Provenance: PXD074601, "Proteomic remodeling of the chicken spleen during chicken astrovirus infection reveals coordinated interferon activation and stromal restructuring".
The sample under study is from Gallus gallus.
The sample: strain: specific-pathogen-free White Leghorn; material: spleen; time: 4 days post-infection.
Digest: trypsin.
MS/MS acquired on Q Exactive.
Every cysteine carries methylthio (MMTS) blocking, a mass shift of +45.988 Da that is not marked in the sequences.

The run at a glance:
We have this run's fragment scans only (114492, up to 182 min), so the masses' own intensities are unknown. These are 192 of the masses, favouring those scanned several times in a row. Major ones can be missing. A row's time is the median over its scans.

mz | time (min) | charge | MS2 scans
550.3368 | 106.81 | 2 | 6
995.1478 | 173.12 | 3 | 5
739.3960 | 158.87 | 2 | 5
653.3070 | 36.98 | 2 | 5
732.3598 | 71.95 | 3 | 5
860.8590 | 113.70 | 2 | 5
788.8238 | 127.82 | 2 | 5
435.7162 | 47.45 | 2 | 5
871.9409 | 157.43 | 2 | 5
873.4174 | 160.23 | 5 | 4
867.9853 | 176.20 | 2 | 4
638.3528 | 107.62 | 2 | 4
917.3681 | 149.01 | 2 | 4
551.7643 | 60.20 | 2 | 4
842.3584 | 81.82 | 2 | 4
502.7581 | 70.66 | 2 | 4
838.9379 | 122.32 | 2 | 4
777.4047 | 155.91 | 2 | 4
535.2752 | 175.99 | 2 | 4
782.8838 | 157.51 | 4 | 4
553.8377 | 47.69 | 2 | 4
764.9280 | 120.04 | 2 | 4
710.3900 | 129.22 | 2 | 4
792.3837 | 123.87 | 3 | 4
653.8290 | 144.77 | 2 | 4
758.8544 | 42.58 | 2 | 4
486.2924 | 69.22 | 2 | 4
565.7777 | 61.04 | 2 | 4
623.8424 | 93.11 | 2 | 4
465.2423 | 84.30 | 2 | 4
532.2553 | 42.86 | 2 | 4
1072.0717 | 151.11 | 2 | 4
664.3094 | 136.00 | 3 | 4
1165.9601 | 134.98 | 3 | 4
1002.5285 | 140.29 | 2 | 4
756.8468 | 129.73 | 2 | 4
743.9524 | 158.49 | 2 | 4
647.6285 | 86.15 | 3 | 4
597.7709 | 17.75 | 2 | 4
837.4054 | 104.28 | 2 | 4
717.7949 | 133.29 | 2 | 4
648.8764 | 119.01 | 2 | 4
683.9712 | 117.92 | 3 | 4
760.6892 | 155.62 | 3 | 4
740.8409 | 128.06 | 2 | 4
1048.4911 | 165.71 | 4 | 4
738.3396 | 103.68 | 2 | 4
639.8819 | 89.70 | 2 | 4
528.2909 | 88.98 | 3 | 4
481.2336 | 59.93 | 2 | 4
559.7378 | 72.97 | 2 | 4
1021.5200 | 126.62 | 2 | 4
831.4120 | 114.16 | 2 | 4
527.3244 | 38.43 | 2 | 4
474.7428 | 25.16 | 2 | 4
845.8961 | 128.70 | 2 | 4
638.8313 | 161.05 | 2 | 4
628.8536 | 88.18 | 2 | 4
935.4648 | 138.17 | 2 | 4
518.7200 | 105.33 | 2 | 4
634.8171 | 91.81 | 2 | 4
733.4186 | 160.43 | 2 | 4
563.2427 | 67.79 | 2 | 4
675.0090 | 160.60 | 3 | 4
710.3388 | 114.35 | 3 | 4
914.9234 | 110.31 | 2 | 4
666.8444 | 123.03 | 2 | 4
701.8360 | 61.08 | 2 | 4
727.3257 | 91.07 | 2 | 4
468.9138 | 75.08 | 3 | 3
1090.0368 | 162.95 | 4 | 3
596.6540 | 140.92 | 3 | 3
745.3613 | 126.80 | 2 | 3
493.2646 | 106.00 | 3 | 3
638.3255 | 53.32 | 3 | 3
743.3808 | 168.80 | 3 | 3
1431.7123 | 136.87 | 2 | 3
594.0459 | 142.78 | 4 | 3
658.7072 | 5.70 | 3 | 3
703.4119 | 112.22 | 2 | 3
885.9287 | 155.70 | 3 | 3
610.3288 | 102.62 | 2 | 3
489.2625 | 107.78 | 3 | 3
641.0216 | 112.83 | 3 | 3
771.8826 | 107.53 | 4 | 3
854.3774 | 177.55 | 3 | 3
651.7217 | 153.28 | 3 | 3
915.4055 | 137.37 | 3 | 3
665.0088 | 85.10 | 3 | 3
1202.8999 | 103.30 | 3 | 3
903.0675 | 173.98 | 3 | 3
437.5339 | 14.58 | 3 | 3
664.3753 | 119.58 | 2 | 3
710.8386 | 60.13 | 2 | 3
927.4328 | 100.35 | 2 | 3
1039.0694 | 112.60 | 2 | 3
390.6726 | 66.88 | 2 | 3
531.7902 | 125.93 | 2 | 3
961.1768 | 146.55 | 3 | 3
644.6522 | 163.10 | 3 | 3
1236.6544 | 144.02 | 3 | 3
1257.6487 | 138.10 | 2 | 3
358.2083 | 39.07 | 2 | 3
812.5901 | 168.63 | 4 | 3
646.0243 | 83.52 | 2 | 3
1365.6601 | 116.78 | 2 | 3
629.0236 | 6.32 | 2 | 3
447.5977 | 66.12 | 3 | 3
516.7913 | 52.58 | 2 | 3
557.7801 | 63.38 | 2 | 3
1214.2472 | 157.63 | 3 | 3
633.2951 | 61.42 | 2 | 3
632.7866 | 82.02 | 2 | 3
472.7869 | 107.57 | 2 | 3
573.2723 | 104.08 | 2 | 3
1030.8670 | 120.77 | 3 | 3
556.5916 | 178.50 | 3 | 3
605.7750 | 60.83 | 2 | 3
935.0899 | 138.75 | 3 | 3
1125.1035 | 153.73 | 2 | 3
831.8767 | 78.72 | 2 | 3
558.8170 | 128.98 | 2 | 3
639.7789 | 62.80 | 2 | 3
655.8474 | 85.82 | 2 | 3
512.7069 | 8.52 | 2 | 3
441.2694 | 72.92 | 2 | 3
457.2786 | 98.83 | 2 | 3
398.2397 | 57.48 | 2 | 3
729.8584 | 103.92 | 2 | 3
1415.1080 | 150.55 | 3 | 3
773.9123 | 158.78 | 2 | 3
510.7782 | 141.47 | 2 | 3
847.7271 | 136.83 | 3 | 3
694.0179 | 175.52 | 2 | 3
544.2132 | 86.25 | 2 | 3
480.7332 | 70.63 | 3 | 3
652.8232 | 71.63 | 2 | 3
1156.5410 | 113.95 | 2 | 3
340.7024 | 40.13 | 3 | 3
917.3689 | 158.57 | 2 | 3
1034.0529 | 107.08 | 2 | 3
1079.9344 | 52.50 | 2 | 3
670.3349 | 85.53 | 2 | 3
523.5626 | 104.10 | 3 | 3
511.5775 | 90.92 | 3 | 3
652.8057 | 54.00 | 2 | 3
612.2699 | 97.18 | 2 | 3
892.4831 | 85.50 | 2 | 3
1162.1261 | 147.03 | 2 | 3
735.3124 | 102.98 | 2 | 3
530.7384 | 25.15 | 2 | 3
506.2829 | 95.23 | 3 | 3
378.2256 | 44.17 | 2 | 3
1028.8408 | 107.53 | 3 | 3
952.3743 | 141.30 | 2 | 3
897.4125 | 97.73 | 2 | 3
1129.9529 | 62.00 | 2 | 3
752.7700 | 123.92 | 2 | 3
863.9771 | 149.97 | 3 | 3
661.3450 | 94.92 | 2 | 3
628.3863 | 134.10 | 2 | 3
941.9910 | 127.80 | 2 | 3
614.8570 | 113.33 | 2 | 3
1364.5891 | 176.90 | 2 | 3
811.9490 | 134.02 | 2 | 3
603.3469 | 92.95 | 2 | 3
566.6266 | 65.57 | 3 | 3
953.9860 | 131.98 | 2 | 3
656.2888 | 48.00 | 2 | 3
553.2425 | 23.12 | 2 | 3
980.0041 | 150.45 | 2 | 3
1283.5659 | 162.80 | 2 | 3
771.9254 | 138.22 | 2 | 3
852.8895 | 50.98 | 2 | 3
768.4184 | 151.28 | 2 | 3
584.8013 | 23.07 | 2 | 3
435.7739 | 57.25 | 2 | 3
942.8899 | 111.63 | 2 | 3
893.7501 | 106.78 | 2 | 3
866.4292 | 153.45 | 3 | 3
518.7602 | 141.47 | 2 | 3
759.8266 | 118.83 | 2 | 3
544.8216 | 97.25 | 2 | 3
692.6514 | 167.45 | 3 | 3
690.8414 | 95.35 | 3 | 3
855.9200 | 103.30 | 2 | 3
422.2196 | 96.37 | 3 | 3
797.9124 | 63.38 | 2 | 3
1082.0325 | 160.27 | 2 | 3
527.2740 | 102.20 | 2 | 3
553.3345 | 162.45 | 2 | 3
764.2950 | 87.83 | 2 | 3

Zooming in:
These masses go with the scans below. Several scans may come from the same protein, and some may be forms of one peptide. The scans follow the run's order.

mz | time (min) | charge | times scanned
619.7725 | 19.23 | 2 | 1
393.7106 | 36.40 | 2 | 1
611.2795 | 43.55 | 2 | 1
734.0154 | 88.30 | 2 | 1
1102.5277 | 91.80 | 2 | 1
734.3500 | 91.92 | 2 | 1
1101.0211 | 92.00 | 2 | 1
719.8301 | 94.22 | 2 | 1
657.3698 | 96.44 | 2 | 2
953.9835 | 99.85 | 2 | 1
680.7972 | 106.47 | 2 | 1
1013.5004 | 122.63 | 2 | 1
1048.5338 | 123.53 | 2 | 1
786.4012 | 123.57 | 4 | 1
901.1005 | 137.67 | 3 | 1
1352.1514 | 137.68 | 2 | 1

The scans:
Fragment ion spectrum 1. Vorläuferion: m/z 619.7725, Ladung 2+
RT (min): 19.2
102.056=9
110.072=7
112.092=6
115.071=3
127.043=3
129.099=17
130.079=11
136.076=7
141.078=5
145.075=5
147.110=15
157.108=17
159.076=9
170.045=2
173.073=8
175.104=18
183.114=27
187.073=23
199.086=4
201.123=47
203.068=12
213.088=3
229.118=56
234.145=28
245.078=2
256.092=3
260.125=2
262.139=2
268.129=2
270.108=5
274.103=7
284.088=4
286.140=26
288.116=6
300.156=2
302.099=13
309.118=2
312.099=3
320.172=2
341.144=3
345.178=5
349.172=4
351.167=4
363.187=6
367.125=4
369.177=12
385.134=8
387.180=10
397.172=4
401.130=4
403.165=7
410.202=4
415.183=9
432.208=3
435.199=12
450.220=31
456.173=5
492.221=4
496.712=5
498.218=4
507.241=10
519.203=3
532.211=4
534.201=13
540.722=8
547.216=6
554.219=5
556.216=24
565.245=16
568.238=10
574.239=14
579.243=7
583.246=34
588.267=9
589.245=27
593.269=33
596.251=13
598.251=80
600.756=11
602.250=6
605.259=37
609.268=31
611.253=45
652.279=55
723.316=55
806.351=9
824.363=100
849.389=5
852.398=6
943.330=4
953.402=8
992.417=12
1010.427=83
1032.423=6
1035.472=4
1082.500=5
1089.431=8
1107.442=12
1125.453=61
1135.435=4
Rank 1: LDGETASDSESK
Certainty: high, 99%
Could also be: n/a
Protein: Phosphatidate cytidylyltransferase (CDS2, A0A8V0Z763)
Marked peaks: y2 = 234.145, y3 = 363.187, y4 = 450.220, y5 = 565.245, y6 = 652.279, y7 = 723.316, y8 = 824.363, y9 = 953.402, y10 = 1010.427, y11 = 1125.453, b2 = 229.118, b3 = 286.140, b4 = 415.183, y3-H2O = 345.178, y4-H2O = 432.208, y8-H2O = 806.351, y10-H2O = 992.417, y10-H2O++ = 496.712, y11-H2O = 1107.442, b3-H2O = 268.129, b4-H2O = 397.172, b5-H2O = 498.218, a2 = 201.123, int AS = 159.076, int GE = 187.073, int SD = 203.068, int ASD-H2O = 256.092, int TAS = 260.125, int ASD = 274.103, int DGE-H2O = 284.088, int DGE = 302.099, Imm-E = 102.056

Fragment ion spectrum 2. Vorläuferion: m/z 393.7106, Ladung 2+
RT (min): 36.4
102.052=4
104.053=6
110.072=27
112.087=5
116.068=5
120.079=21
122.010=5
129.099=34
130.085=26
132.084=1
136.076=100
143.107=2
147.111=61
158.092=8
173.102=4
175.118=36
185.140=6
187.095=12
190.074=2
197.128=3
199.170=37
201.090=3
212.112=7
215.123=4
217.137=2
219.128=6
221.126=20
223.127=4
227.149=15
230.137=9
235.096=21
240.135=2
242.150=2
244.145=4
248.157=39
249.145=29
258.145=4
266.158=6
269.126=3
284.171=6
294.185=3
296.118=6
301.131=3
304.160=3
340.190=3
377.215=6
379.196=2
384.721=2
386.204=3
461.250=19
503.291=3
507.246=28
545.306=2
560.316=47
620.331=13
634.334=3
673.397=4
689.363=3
Rank 1: no confident match

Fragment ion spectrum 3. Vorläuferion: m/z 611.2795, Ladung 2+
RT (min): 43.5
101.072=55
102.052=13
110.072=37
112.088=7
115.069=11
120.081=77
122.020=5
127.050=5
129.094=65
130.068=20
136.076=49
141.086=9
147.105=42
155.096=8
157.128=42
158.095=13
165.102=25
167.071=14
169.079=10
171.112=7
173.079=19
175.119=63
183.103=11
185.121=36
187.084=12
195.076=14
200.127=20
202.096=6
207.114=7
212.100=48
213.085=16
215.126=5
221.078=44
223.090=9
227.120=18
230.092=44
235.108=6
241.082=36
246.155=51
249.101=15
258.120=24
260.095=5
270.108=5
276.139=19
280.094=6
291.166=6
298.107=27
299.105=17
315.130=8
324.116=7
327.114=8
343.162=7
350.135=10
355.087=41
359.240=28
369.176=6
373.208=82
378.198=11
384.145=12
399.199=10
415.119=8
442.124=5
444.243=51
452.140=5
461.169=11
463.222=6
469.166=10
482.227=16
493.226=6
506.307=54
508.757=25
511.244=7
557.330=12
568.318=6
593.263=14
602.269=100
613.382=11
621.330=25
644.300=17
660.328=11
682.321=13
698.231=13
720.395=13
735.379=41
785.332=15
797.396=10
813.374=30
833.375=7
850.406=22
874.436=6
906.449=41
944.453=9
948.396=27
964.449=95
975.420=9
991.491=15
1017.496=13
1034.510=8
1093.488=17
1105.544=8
Rank 1: QEGGDNDFIAR
Certainty: high, 99%
Could also be: n/a
Protein: Adenylosuccinate lyase (ADSL, P21265)
Marked peaks: y1 = 175.119, y2 = 246.155, y3 = 359.240, y4 = 506.307, y5 = 621.330, y6 = 735.379, y7 = 850.406, y9 = 964.449, y10 = 1093.488, b3 = 315.130, y1-NH3 = 158.095, y7-NH3 = 833.375, b2-NH3 = 241.082, b3-NH3 = 298.107, b5-H2O = 469.166, b7-H2O = 698.231, a1 = 101.072, parent-H2O++ = 602.269, Imm-R-NH3 = 112.088, Imm-F = 120.081
Another precursor seems to contribute: LAQGEYIAPEK, 2+, precursor 609.82. Ions: y3 = 373.208, y4 = 444.243, y5 = 557.330, y6 = 720.395, y9 = 1034.510

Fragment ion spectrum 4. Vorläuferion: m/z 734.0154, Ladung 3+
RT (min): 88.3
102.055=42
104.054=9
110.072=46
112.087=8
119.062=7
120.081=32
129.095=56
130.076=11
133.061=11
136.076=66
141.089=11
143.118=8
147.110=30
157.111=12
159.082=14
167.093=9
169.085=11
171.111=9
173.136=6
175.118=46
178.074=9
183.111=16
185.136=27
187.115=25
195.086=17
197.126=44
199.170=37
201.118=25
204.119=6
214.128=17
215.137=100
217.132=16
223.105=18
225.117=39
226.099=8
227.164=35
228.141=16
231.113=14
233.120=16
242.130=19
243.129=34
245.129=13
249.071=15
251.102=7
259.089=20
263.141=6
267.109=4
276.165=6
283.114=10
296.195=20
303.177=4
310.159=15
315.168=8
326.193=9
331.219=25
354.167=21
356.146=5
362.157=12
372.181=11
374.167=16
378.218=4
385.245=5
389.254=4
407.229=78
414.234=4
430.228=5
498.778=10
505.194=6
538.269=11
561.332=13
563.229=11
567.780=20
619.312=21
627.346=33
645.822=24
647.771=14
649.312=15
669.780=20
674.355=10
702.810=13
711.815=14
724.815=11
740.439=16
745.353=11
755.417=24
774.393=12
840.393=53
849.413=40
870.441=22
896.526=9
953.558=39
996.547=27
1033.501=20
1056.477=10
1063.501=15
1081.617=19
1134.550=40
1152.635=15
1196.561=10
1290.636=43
Rank 1: EIEEPFEKDQIGSSAMPYK with an M+2 precursor
Certainty: fairly high, 85%
Could also be: n/a
Protein: Adenylosuccinate lyase (ADSL, P21265)
Marked peaks: y1 = 147.110, y3 = 407.229, y3++ = 204.119, y4 = 538.269, y8 = 840.393, y11 = 1196.561, y15++ = 849.413, b3 = 372.181, b3-H2O = 354.167, a1 = 102.055, a2 = 215.137, int EEP = 356.146, int PFEKDQ = 745.353, Imm-M = 104.054, Imm-F = 120.081, Imm-Y = 136.076

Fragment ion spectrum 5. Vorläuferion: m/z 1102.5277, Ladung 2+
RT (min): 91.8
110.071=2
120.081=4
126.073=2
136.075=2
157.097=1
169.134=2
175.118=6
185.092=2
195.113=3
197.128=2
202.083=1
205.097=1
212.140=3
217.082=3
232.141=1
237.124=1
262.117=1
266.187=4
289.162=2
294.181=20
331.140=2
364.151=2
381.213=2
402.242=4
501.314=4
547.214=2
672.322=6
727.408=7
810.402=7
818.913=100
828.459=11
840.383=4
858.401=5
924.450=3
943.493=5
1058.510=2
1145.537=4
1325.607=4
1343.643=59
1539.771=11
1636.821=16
Rank 1: SEFGGSPPVPTSDDTPEVLNR with an M+3 precursor
Certainty: high, 99%
Could also be: n/a
Protein: Phosphatidate cytidylyltransferase (CDS2, A0A8V0Z763)
Marked peaks: y1 = 175.118, y2 = 289.162, y3 = 402.242, y4 = 501.314, y6 = 727.408, y7 = 828.459, y8 = 943.493, y9 = 1058.510, y10 = 1145.537, y12 = 1343.643, y12++ = 672.322, y14 = 1539.771, y15 = 1636.821, y15++ = 818.913, b2 = 217.082, b3 = 364.151, b9 = 858.401, y15-NH3++ = 810.402, b6-H2O = 547.214, b9-H2O = 840.383, int SP-CO = 157.097, int PV-CO = 169.134, int SP = 185.092, int PP = 195.113, int PV = 197.128, int GGS = 202.083, int FG = 205.097, int FGG = 262.117, int PPV = 294.181, int SPPV = 381.213, Imm-F = 120.081

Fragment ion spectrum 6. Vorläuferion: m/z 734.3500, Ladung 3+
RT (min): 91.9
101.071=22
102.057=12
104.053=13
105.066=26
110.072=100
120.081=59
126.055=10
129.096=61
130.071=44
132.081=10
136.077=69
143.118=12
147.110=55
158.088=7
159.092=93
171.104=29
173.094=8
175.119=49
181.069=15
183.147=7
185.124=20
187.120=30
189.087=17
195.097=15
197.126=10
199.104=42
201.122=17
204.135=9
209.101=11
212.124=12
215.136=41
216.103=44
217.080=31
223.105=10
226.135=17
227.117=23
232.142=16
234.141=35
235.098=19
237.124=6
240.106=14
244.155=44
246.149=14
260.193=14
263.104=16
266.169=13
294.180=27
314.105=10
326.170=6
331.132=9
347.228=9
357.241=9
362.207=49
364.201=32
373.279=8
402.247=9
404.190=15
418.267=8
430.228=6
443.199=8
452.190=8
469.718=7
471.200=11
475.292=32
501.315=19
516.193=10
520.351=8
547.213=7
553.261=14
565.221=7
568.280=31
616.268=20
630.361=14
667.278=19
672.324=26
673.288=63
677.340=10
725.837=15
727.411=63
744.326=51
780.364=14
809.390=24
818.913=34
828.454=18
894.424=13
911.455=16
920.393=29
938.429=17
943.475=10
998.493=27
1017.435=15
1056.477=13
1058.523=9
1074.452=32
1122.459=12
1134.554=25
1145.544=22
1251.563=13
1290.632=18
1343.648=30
Rank 1: SEFGGSPPVPTSDDTPEVLNR
Certainty: high, 99%
Could also be: n/a
Protein: Phosphatidate cytidylyltransferase (CDS2, A0A8V0Z763)
Marked peaks: y1 = 175.119, y3 = 402.247, y4 = 501.315, y5 = 630.361, y6 = 727.411, y7 = 828.454, y8 = 943.475, y9 = 1058.523, y10 = 1145.544, y12 = 1343.648, y12++ = 672.324, y15++ = 818.913, b2 = 217.080, b6 = 565.221, b6-H2O = 547.213, a2 = 189.087, int PPV = 294.180, int PEV = 326.170, int PTSDD = 516.193, Imm-F = 120.081
Another precursor seems to contribute: DFAHSSFQMALSK, 2+, precursor 734.85. Ions: b2 = 263.104, y3 = 347.228, y4 = 418.267, b4 = 471.200, b8 = 920.393, y9 = 998.493

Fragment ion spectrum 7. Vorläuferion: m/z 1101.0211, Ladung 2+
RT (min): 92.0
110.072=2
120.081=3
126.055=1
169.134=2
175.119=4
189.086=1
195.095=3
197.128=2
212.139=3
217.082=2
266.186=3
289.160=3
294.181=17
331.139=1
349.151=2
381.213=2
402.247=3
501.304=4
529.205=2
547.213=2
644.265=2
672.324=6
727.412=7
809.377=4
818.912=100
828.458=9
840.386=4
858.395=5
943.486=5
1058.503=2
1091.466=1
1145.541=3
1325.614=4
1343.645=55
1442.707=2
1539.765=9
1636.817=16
Same neutral mass as scan 6, at another charge and at about the same time. Recurring here: that scan's y6, y7, y8, y9, y10, y12, y12++ and y15++.
Rank 1: SEFGGSPPVPTSDDTPEVLNR
Certainty: high, 99%
Could also be: n/a
Protein: Phosphatidate cytidylyltransferase (CDS2, A0A8V0Z763)
Marked peaks: y1 = 175.119, y2 = 289.160, y3 = 402.247, y6 = 727.412, y7 = 828.458, y8 = 943.486, y9 = 1058.503, y10 = 1145.541, y12 = 1343.645, y12++ = 672.324, y13 = 1442.707, y14 = 1539.765, y15 = 1636.817, y15++ = 818.912, b2 = 217.082, b9 = 858.395, b6-H2O = 547.213, b7-H2O = 644.265, b9-H2O = 840.386, a2 = 189.086, int PV-CO = 169.134, int PV = 197.128, int PPV = 294.181, int FGGS = 349.151, int SPPV = 381.213, Imm-F = 120.081

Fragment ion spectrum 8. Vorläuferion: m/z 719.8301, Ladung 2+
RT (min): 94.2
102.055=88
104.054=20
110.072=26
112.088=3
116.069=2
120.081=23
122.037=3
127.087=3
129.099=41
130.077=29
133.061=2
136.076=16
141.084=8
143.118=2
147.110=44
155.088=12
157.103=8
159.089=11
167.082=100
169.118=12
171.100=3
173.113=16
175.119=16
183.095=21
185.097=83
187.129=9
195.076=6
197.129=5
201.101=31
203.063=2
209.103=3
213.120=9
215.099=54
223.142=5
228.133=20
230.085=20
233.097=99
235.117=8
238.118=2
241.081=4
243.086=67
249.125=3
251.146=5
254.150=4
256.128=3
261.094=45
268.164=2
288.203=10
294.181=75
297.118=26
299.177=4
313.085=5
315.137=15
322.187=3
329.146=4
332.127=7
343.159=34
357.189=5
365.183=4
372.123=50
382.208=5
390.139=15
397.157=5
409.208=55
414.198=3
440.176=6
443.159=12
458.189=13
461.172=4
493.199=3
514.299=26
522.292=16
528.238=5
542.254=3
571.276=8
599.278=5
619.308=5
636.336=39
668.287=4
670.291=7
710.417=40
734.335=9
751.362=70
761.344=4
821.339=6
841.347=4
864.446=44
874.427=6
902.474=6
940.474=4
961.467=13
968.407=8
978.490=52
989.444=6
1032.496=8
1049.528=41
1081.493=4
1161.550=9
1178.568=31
Rank 1: EMEANLDNIDFK
Certainty: high, 99%
Could also be: n/a
Protein: Adenylosuccinate lyase (ADSL, P21265)
Marked peaks: y2 = 294.181, y3 = 409.208, y4 = 522.292, y5 = 636.336, y6 = 751.362, y7 = 864.446, y8 = 978.490, y9 = 1049.528, y10 = 1178.568, b2 = 261.094, b4 = 461.172, y5-NH3 = 619.308, y6-NH3 = 734.335, y8-NH3 = 961.467, y9-NH3 = 1032.496, y10-NH3 = 1161.550, b3-H2O = 372.123, b4-H2O = 443.159, b6-H2O = 670.291, a1 = 102.055, a2 = 233.097, int NL = 228.133, int MEA = 332.127, int NLD = 343.159, int ANLD = 414.198, int DNID = 458.189, Imm-M = 104.054, Imm-F = 120.081

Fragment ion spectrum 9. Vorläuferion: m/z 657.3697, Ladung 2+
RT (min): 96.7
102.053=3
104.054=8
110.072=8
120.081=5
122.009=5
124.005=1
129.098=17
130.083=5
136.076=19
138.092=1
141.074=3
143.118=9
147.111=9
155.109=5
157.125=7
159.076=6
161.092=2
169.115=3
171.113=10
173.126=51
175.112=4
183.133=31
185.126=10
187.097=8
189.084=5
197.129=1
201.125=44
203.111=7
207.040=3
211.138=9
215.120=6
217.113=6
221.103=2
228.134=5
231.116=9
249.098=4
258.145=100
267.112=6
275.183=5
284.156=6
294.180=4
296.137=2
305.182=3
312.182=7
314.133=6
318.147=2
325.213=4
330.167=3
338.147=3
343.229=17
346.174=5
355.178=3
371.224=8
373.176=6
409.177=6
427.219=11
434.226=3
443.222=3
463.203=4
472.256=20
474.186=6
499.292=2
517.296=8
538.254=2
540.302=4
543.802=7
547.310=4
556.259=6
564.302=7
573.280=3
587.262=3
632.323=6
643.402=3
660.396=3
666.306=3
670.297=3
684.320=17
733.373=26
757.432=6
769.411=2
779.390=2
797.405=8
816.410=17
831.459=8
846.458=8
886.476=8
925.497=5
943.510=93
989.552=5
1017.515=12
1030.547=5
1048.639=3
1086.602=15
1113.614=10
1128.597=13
Rank 1: SLGLPITDEQIK
Certainty: high, 99%
Could also be: n/a
Protein: Adenylosuccinate lyase (ADSL, P21265)
Marked peaks: y1 = 147.111, y4 = 517.296, y5 = 632.323, y6 = 733.373, y7 = 846.458, y8 = 943.510, y8++ = 472.256, y10 = 1113.614, b2 = 201.125, b3 = 258.145, b4 = 371.224, y4-H2O = 499.292, y8-H2O = 925.497, a2 = 173.126, int LG-CO = 143.118, int LG = 171.113, int ITD = 330.167, int PITD = 427.219, int TDEQ = 474.186, int PITDE = 556.259, int PITDEQ = 684.320

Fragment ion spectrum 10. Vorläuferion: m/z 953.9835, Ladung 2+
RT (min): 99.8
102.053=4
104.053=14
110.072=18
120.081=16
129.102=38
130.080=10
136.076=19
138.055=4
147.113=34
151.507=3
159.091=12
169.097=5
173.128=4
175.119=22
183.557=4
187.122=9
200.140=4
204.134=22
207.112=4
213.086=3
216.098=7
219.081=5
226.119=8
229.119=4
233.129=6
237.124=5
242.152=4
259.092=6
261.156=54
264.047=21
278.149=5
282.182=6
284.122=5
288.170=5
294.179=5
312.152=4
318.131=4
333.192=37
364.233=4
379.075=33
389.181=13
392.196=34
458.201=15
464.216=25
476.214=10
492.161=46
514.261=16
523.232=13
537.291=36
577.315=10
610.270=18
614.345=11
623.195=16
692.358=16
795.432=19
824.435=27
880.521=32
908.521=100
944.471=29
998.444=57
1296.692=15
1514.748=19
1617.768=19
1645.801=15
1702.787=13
Rank 1: EEVRPALIPYQSMMGGK with an M+1 precursor
Certainty: high, 99%
Could also be: n/a
Protein: Adenylosuccinate lyase (ADSL, P21265)
Marked peaks: y1 = 147.113, y2 = 204.134, y3 = 261.156, y4 = 392.196, y5 = 523.232, y6 = 610.270, y9 = 998.444, y15++ = 824.435, b2 = 259.092, b4 = 514.261, b7 = 795.432, b8 = 908.521, b11 = 1296.692, b12++ = 692.358, b13 = 1514.748, b14 = 1645.801, y1-H2O = 129.102, a8 = 880.521, parent-H2O++ = 944.471, int PA = 169.097, int QS = 216.098, int SM = 219.081, int EV = 229.119, int PAL = 282.182, int PYQ = 389.181, int PYQS = 476.214, Imm-M = 104.053, Imm-Y = 136.076

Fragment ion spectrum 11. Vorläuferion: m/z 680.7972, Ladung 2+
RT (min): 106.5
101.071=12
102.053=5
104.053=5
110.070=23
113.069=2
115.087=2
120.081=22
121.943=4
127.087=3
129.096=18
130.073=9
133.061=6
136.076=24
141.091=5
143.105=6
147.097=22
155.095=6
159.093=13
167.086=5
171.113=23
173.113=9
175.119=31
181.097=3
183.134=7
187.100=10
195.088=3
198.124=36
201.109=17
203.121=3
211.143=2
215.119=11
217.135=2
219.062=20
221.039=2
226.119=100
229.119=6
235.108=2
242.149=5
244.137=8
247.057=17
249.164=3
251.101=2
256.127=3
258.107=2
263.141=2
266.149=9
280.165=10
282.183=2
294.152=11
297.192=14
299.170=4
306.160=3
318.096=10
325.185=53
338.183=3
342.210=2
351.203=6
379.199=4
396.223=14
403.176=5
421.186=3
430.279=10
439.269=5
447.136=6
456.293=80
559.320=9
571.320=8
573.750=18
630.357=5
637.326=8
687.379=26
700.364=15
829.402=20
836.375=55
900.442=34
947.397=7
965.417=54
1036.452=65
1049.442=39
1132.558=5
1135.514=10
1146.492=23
Rank 1: (+42.01)-ATPCAEEDPLAR
Certainty: high, 99%
Could also be: n/a
Protein: Adenylosuccinate lyase (ADSL, P21265)
Marked peaks: y1 = 175.119, y4 = 456.293, y5 = 571.320, y6 = 700.364, y7 = 829.402, y8 = 900.442, y9 = 1049.442, y10 = 1146.492, y10++ = 573.750, y3-NH3 = 342.210, y4-NH3 = 439.269, int PLA = 282.183, int PCA = 318.096, int PCAE = 447.136

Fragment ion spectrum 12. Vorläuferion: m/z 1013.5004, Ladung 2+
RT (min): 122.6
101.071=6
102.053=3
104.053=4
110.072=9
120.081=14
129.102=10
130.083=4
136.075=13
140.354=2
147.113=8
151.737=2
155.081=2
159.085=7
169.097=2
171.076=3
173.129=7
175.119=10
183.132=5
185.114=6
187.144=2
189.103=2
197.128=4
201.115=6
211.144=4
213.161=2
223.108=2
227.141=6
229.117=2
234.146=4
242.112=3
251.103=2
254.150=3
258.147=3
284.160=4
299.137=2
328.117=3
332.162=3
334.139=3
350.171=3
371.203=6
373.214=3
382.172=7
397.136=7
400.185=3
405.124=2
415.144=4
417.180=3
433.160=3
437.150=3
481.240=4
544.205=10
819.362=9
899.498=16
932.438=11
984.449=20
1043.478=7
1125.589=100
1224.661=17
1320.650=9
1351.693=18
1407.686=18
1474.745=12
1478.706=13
Rank 1: GTTGTQASFLQLFEGDHSK with an M+2 precursor
Certainty: fairly high, 90%
Could also be: n/a
Protein: Adenylosuccinate lyase (ADSL, P21265)
Marked peaks: y1 = 147.113, y2 = 234.146, y3 = 371.203, y7 = 819.362, y8 = 932.438, y11 = 1320.650, y12 = 1407.686, y13 = 1478.706, y1-H2O = 129.102, y9-NH3 = 1043.478, b3-H2O = 242.112, b4-H2O = 299.137, b5-H2O = 400.185, int FEG = 334.139, Imm-Q = 101.071, Imm-H = 110.072, Imm-F = 120.081

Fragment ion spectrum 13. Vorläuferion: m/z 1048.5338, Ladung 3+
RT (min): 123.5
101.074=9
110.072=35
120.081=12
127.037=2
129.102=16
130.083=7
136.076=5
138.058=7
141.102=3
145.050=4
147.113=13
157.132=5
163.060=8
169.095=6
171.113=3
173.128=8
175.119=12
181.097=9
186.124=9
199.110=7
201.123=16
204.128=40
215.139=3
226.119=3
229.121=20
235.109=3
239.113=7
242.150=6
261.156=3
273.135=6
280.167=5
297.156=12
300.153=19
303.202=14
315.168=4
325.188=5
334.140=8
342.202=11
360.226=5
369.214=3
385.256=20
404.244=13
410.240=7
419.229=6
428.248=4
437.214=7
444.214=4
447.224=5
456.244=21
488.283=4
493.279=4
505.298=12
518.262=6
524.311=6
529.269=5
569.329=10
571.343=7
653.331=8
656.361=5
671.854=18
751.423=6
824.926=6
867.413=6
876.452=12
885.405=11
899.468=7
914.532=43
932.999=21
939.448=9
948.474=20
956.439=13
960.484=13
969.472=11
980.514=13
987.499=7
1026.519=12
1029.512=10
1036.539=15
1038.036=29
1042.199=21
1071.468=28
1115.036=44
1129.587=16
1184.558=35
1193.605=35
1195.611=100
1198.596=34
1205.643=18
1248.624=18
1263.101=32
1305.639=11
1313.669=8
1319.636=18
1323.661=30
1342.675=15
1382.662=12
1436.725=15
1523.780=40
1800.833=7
Rank 1: LADFAETHADLPTLGFTHYQPAQLTTVGK with an M+1 precursor
Certainty: high, 99%
Could also be: n/a
Protein: Adenylosuccinate lyase (ADSL, P21265)
Marked peaks: y1 = 147.113, y3 = 303.202, y4 = 404.244, y5 = 505.298, y9 = 914.532, y11 = 1205.643, y12++ = 671.854, y19++ = 1036.539, y21++ = 1129.587, y23++ = 1248.624, y26+++ = 948.474, b3 = 300.153, b4 = 447.224, b5 = 518.262, b8 = 885.405, b9 = 956.439, b10 = 1071.468, b11 = 1184.558, b13 = 1382.662, b18++ = 969.472, b20++ = 1115.036, b23++ = 1263.101, b24++ = 1319.636, y1-H2O = 129.102, y1-NH3 = 130.083, y2-H2O = 186.124, b8-H2O = 867.413, b18-H2O++ = 960.484, a2 = 157.132, a4 = 419.229, parent-H2O+++ = 1042.199, int QPA = 297.156, int ADF = 334.140, int PTLG = 369.214, int PAQL = 410.240, int HADL = 437.214, Imm-H = 110.072, Imm-F = 120.081, Imm-Y = 136.076

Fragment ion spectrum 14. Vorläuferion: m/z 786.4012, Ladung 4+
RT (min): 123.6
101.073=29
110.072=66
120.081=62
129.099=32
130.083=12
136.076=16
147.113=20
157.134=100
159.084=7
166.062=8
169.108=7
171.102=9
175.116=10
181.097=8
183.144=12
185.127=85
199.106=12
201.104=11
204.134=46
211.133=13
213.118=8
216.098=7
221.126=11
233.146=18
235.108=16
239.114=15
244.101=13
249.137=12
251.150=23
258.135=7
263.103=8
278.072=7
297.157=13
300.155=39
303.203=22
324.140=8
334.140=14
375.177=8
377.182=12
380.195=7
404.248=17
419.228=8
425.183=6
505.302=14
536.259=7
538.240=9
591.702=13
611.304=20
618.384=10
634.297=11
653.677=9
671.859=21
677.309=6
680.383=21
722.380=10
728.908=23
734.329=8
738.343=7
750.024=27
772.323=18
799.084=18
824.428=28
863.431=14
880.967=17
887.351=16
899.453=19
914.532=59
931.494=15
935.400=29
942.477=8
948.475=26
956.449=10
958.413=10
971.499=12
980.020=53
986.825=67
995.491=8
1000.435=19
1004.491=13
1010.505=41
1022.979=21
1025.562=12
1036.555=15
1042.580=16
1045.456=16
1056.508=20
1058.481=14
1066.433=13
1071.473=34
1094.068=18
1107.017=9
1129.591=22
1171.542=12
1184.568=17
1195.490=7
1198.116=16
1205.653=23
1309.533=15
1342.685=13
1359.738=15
Rank 1: LADFAETHADLPTLGFTHYQPAQLTTVGK
Certainty: high, 99%
Could also be: n/a
Protein: Adenylosuccinate lyase (ADSL, P21265)
Marked peaks: y1 = 147.113, y2 = 204.134, y3 = 303.203, y4 = 404.248, y5 = 505.302, y6 = 618.384, y9 = 914.532, y10 = 1042.580, y11 = 1205.653, y12++ = 671.859, y13++ = 722.380, y15++ = 824.428, y16++ = 880.967, y17++ = 931.494, y18++ = 980.020, y18+++ = 653.677, y19++ = 1036.555, y20++ = 1094.068, y21++ = 1129.591, y22++ = 1198.116, y22+++ = 799.084, y25+++ = 899.453, y26+++ = 948.475, y27+++ = 986.825, y28+++ = 1010.505, b2 = 185.127, b3 = 300.155, b9 = 956.449, b10 = 1071.473, b11 = 1184.568, y10-NH3 = 1025.562, y18-NH3++ = 971.499, a2 = 157.134, int PT-H2O = 181.097, int PT = 199.106, int DF-CO = 235.108, int TH = 239.114, int DF = 263.103, int QPA = 297.157, int ADF = 334.140, int TLGF = 419.228, Imm-H = 110.072, Imm-F = 120.081, Imm-Y = 136.076
Another precursor seems to contribute: LFNEMWDMDVNR, 2+, precursor 785.35. Ions: y5 = 634.297, y7 = 935.400, y9 = 1195.490, y10 = 1309.533

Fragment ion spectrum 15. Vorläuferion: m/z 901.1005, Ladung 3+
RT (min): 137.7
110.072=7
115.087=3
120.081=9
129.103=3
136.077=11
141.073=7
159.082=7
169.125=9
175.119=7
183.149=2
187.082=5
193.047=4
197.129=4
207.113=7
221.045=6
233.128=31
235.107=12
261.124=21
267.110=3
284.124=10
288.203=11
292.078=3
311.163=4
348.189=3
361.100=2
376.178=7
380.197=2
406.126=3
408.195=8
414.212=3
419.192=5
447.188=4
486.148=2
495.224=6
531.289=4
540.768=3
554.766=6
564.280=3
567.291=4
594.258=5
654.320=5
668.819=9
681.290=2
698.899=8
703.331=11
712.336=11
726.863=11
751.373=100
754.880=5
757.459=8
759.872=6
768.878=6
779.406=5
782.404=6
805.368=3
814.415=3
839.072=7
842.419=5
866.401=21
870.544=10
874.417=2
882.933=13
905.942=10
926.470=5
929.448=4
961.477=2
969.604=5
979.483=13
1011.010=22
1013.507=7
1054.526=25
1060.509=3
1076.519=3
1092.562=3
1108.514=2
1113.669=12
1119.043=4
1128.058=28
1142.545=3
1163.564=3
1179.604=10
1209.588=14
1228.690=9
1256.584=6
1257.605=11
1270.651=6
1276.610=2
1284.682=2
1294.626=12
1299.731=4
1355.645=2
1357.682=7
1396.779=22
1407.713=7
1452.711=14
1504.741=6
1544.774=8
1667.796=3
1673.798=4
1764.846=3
Rank 1: ADPYFSPIHEHLDSLLDPSSFTGR
Certainty: high, 99%
Could also be: n/a
Protein: Adenylosuccinate lyase (ADSL, P21265)
Marked peaks: y1 = 175.119, y5 = 567.291, y6 = 654.320, y7 = 751.373, y8 = 866.401, y9 = 979.483, y10 = 1092.562, y11 = 1179.604, y12 = 1294.626, y13 = 1407.713, y14 = 1544.774, y15 = 1673.798, y16++ = 905.942, y18++ = 1011.010, y19++ = 1054.526, y20++ = 1128.058, y21++ = 1209.588, b3 = 284.124, b4 = 447.188, b5 = 594.258, b6 = 681.290, b14++ = 805.368, y9-H2O = 961.477, y12-H2O = 1276.610, y20-H2O++ = 1119.043, a4 = 419.192, int FS-CO = 207.113, int PY-CO = 233.128, int FS = 235.107, int PY = 261.124, int HE = 267.110, int PYF = 408.195, int PYFS = 495.224, Imm-H = 110.072, Imm-F = 120.081, Imm-Y = 136.077
Another precursor seems to contribute: ACANPADGSVILLENLR, 2+, precursor 901.45. Ions: y2 = 288.203, b3 = 292.078, y4 = 531.289, y6 = 757.459, y7 = 870.544, y8 = 969.604, y10 = 1113.669, y11 = 1228.690, y12 = 1299.731, y13 = 1396.779

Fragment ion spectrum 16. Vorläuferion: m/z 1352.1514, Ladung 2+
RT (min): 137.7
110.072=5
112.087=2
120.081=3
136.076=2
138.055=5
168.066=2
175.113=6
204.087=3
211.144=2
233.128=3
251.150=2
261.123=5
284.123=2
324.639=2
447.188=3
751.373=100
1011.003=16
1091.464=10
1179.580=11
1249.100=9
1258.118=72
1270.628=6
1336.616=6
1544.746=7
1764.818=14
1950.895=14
Rank 1: ADPYFSPIHEHLDSLLDPSSFTGR with an M+2 precursor
Certainty: fairly high, 90%
Could also be: n/a
Protein: Adenylosuccinate lyase (ADSL, P21265)
Marked peaks: y7 = 751.373, y11 = 1179.580, y14 = 1544.746, y18++ = 1011.003, y22++ = 1258.118, b3 = 284.123, b4 = 447.188, b17 = 1950.895, y22-H2O++ = 1249.100, int PI = 211.144, int PY-CO = 233.128, int IH = 251.150, int PY = 261.123, Imm-H = 110.072, Imm-R-NH3 = 112.087, Imm-F = 120.081, Imm-Y = 136.076

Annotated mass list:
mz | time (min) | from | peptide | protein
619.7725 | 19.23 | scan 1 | LDGETASDSESK | CDS2
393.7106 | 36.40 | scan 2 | unknown | -
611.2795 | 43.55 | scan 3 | QEGGDNDFIAR | ADSL
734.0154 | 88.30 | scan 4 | EIEEPFEKDQIGSSAMPYK with an M+2 precursor | ADSL
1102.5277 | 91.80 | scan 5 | SEFGGSPPVPTSDDTPEVLNR with an M+3 precursor | CDS2
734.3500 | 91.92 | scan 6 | SEFGGSPPVPTSDDTPEVLNR | CDS2
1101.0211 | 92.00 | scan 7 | SEFGGSPPVPTSDDTPEVLNR | CDS2
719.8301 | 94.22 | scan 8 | EMEANLDNIDFK | ADSL
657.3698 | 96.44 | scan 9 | SLGLPITDEQIK | ADSL
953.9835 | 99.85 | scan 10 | EEVRPALIPYQSMMGGK with an M+1 precursor | ADSL
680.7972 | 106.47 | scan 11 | (+42.01)-ATPCAEEDPLAR | ADSL
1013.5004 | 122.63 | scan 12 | GTTGTQASFLQLFEGDHSK with an M+2 precursor | ADSL
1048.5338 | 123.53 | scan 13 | LADFAETHADLPTLGFTHYQPAQLTTVGK with an M+1 precursor | ADSL
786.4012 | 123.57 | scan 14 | LADFAETHADLPTLGFTHYQPAQLTTVGK | ADSL
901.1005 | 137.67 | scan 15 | ADPYFSPIHEHLDSLLDPSSFTGR | ADSL
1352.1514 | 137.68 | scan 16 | ADPYFSPIHEHLDSLLDPSSFTGR with an M+2 precursor | ADSL

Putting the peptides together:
- Scans 1, 5, 6 and 7: 2 peptides of Phosphatidate cytidylyltransferase (CDS2, A0A8V0Z763). These scans cover residues 126-158 of its 545 residues.
- Scans 3, 4, 8, 9, 10, 11, 12, 13, 14, 15 and 16: 9 peptides of Adenylosuccinate lyase (ADSL, P21265). These scans cover residues 2-13, 53-76, 143-171, 201-219, 278-296, 417-427, 430-453 and 464-480 of its 485 residues.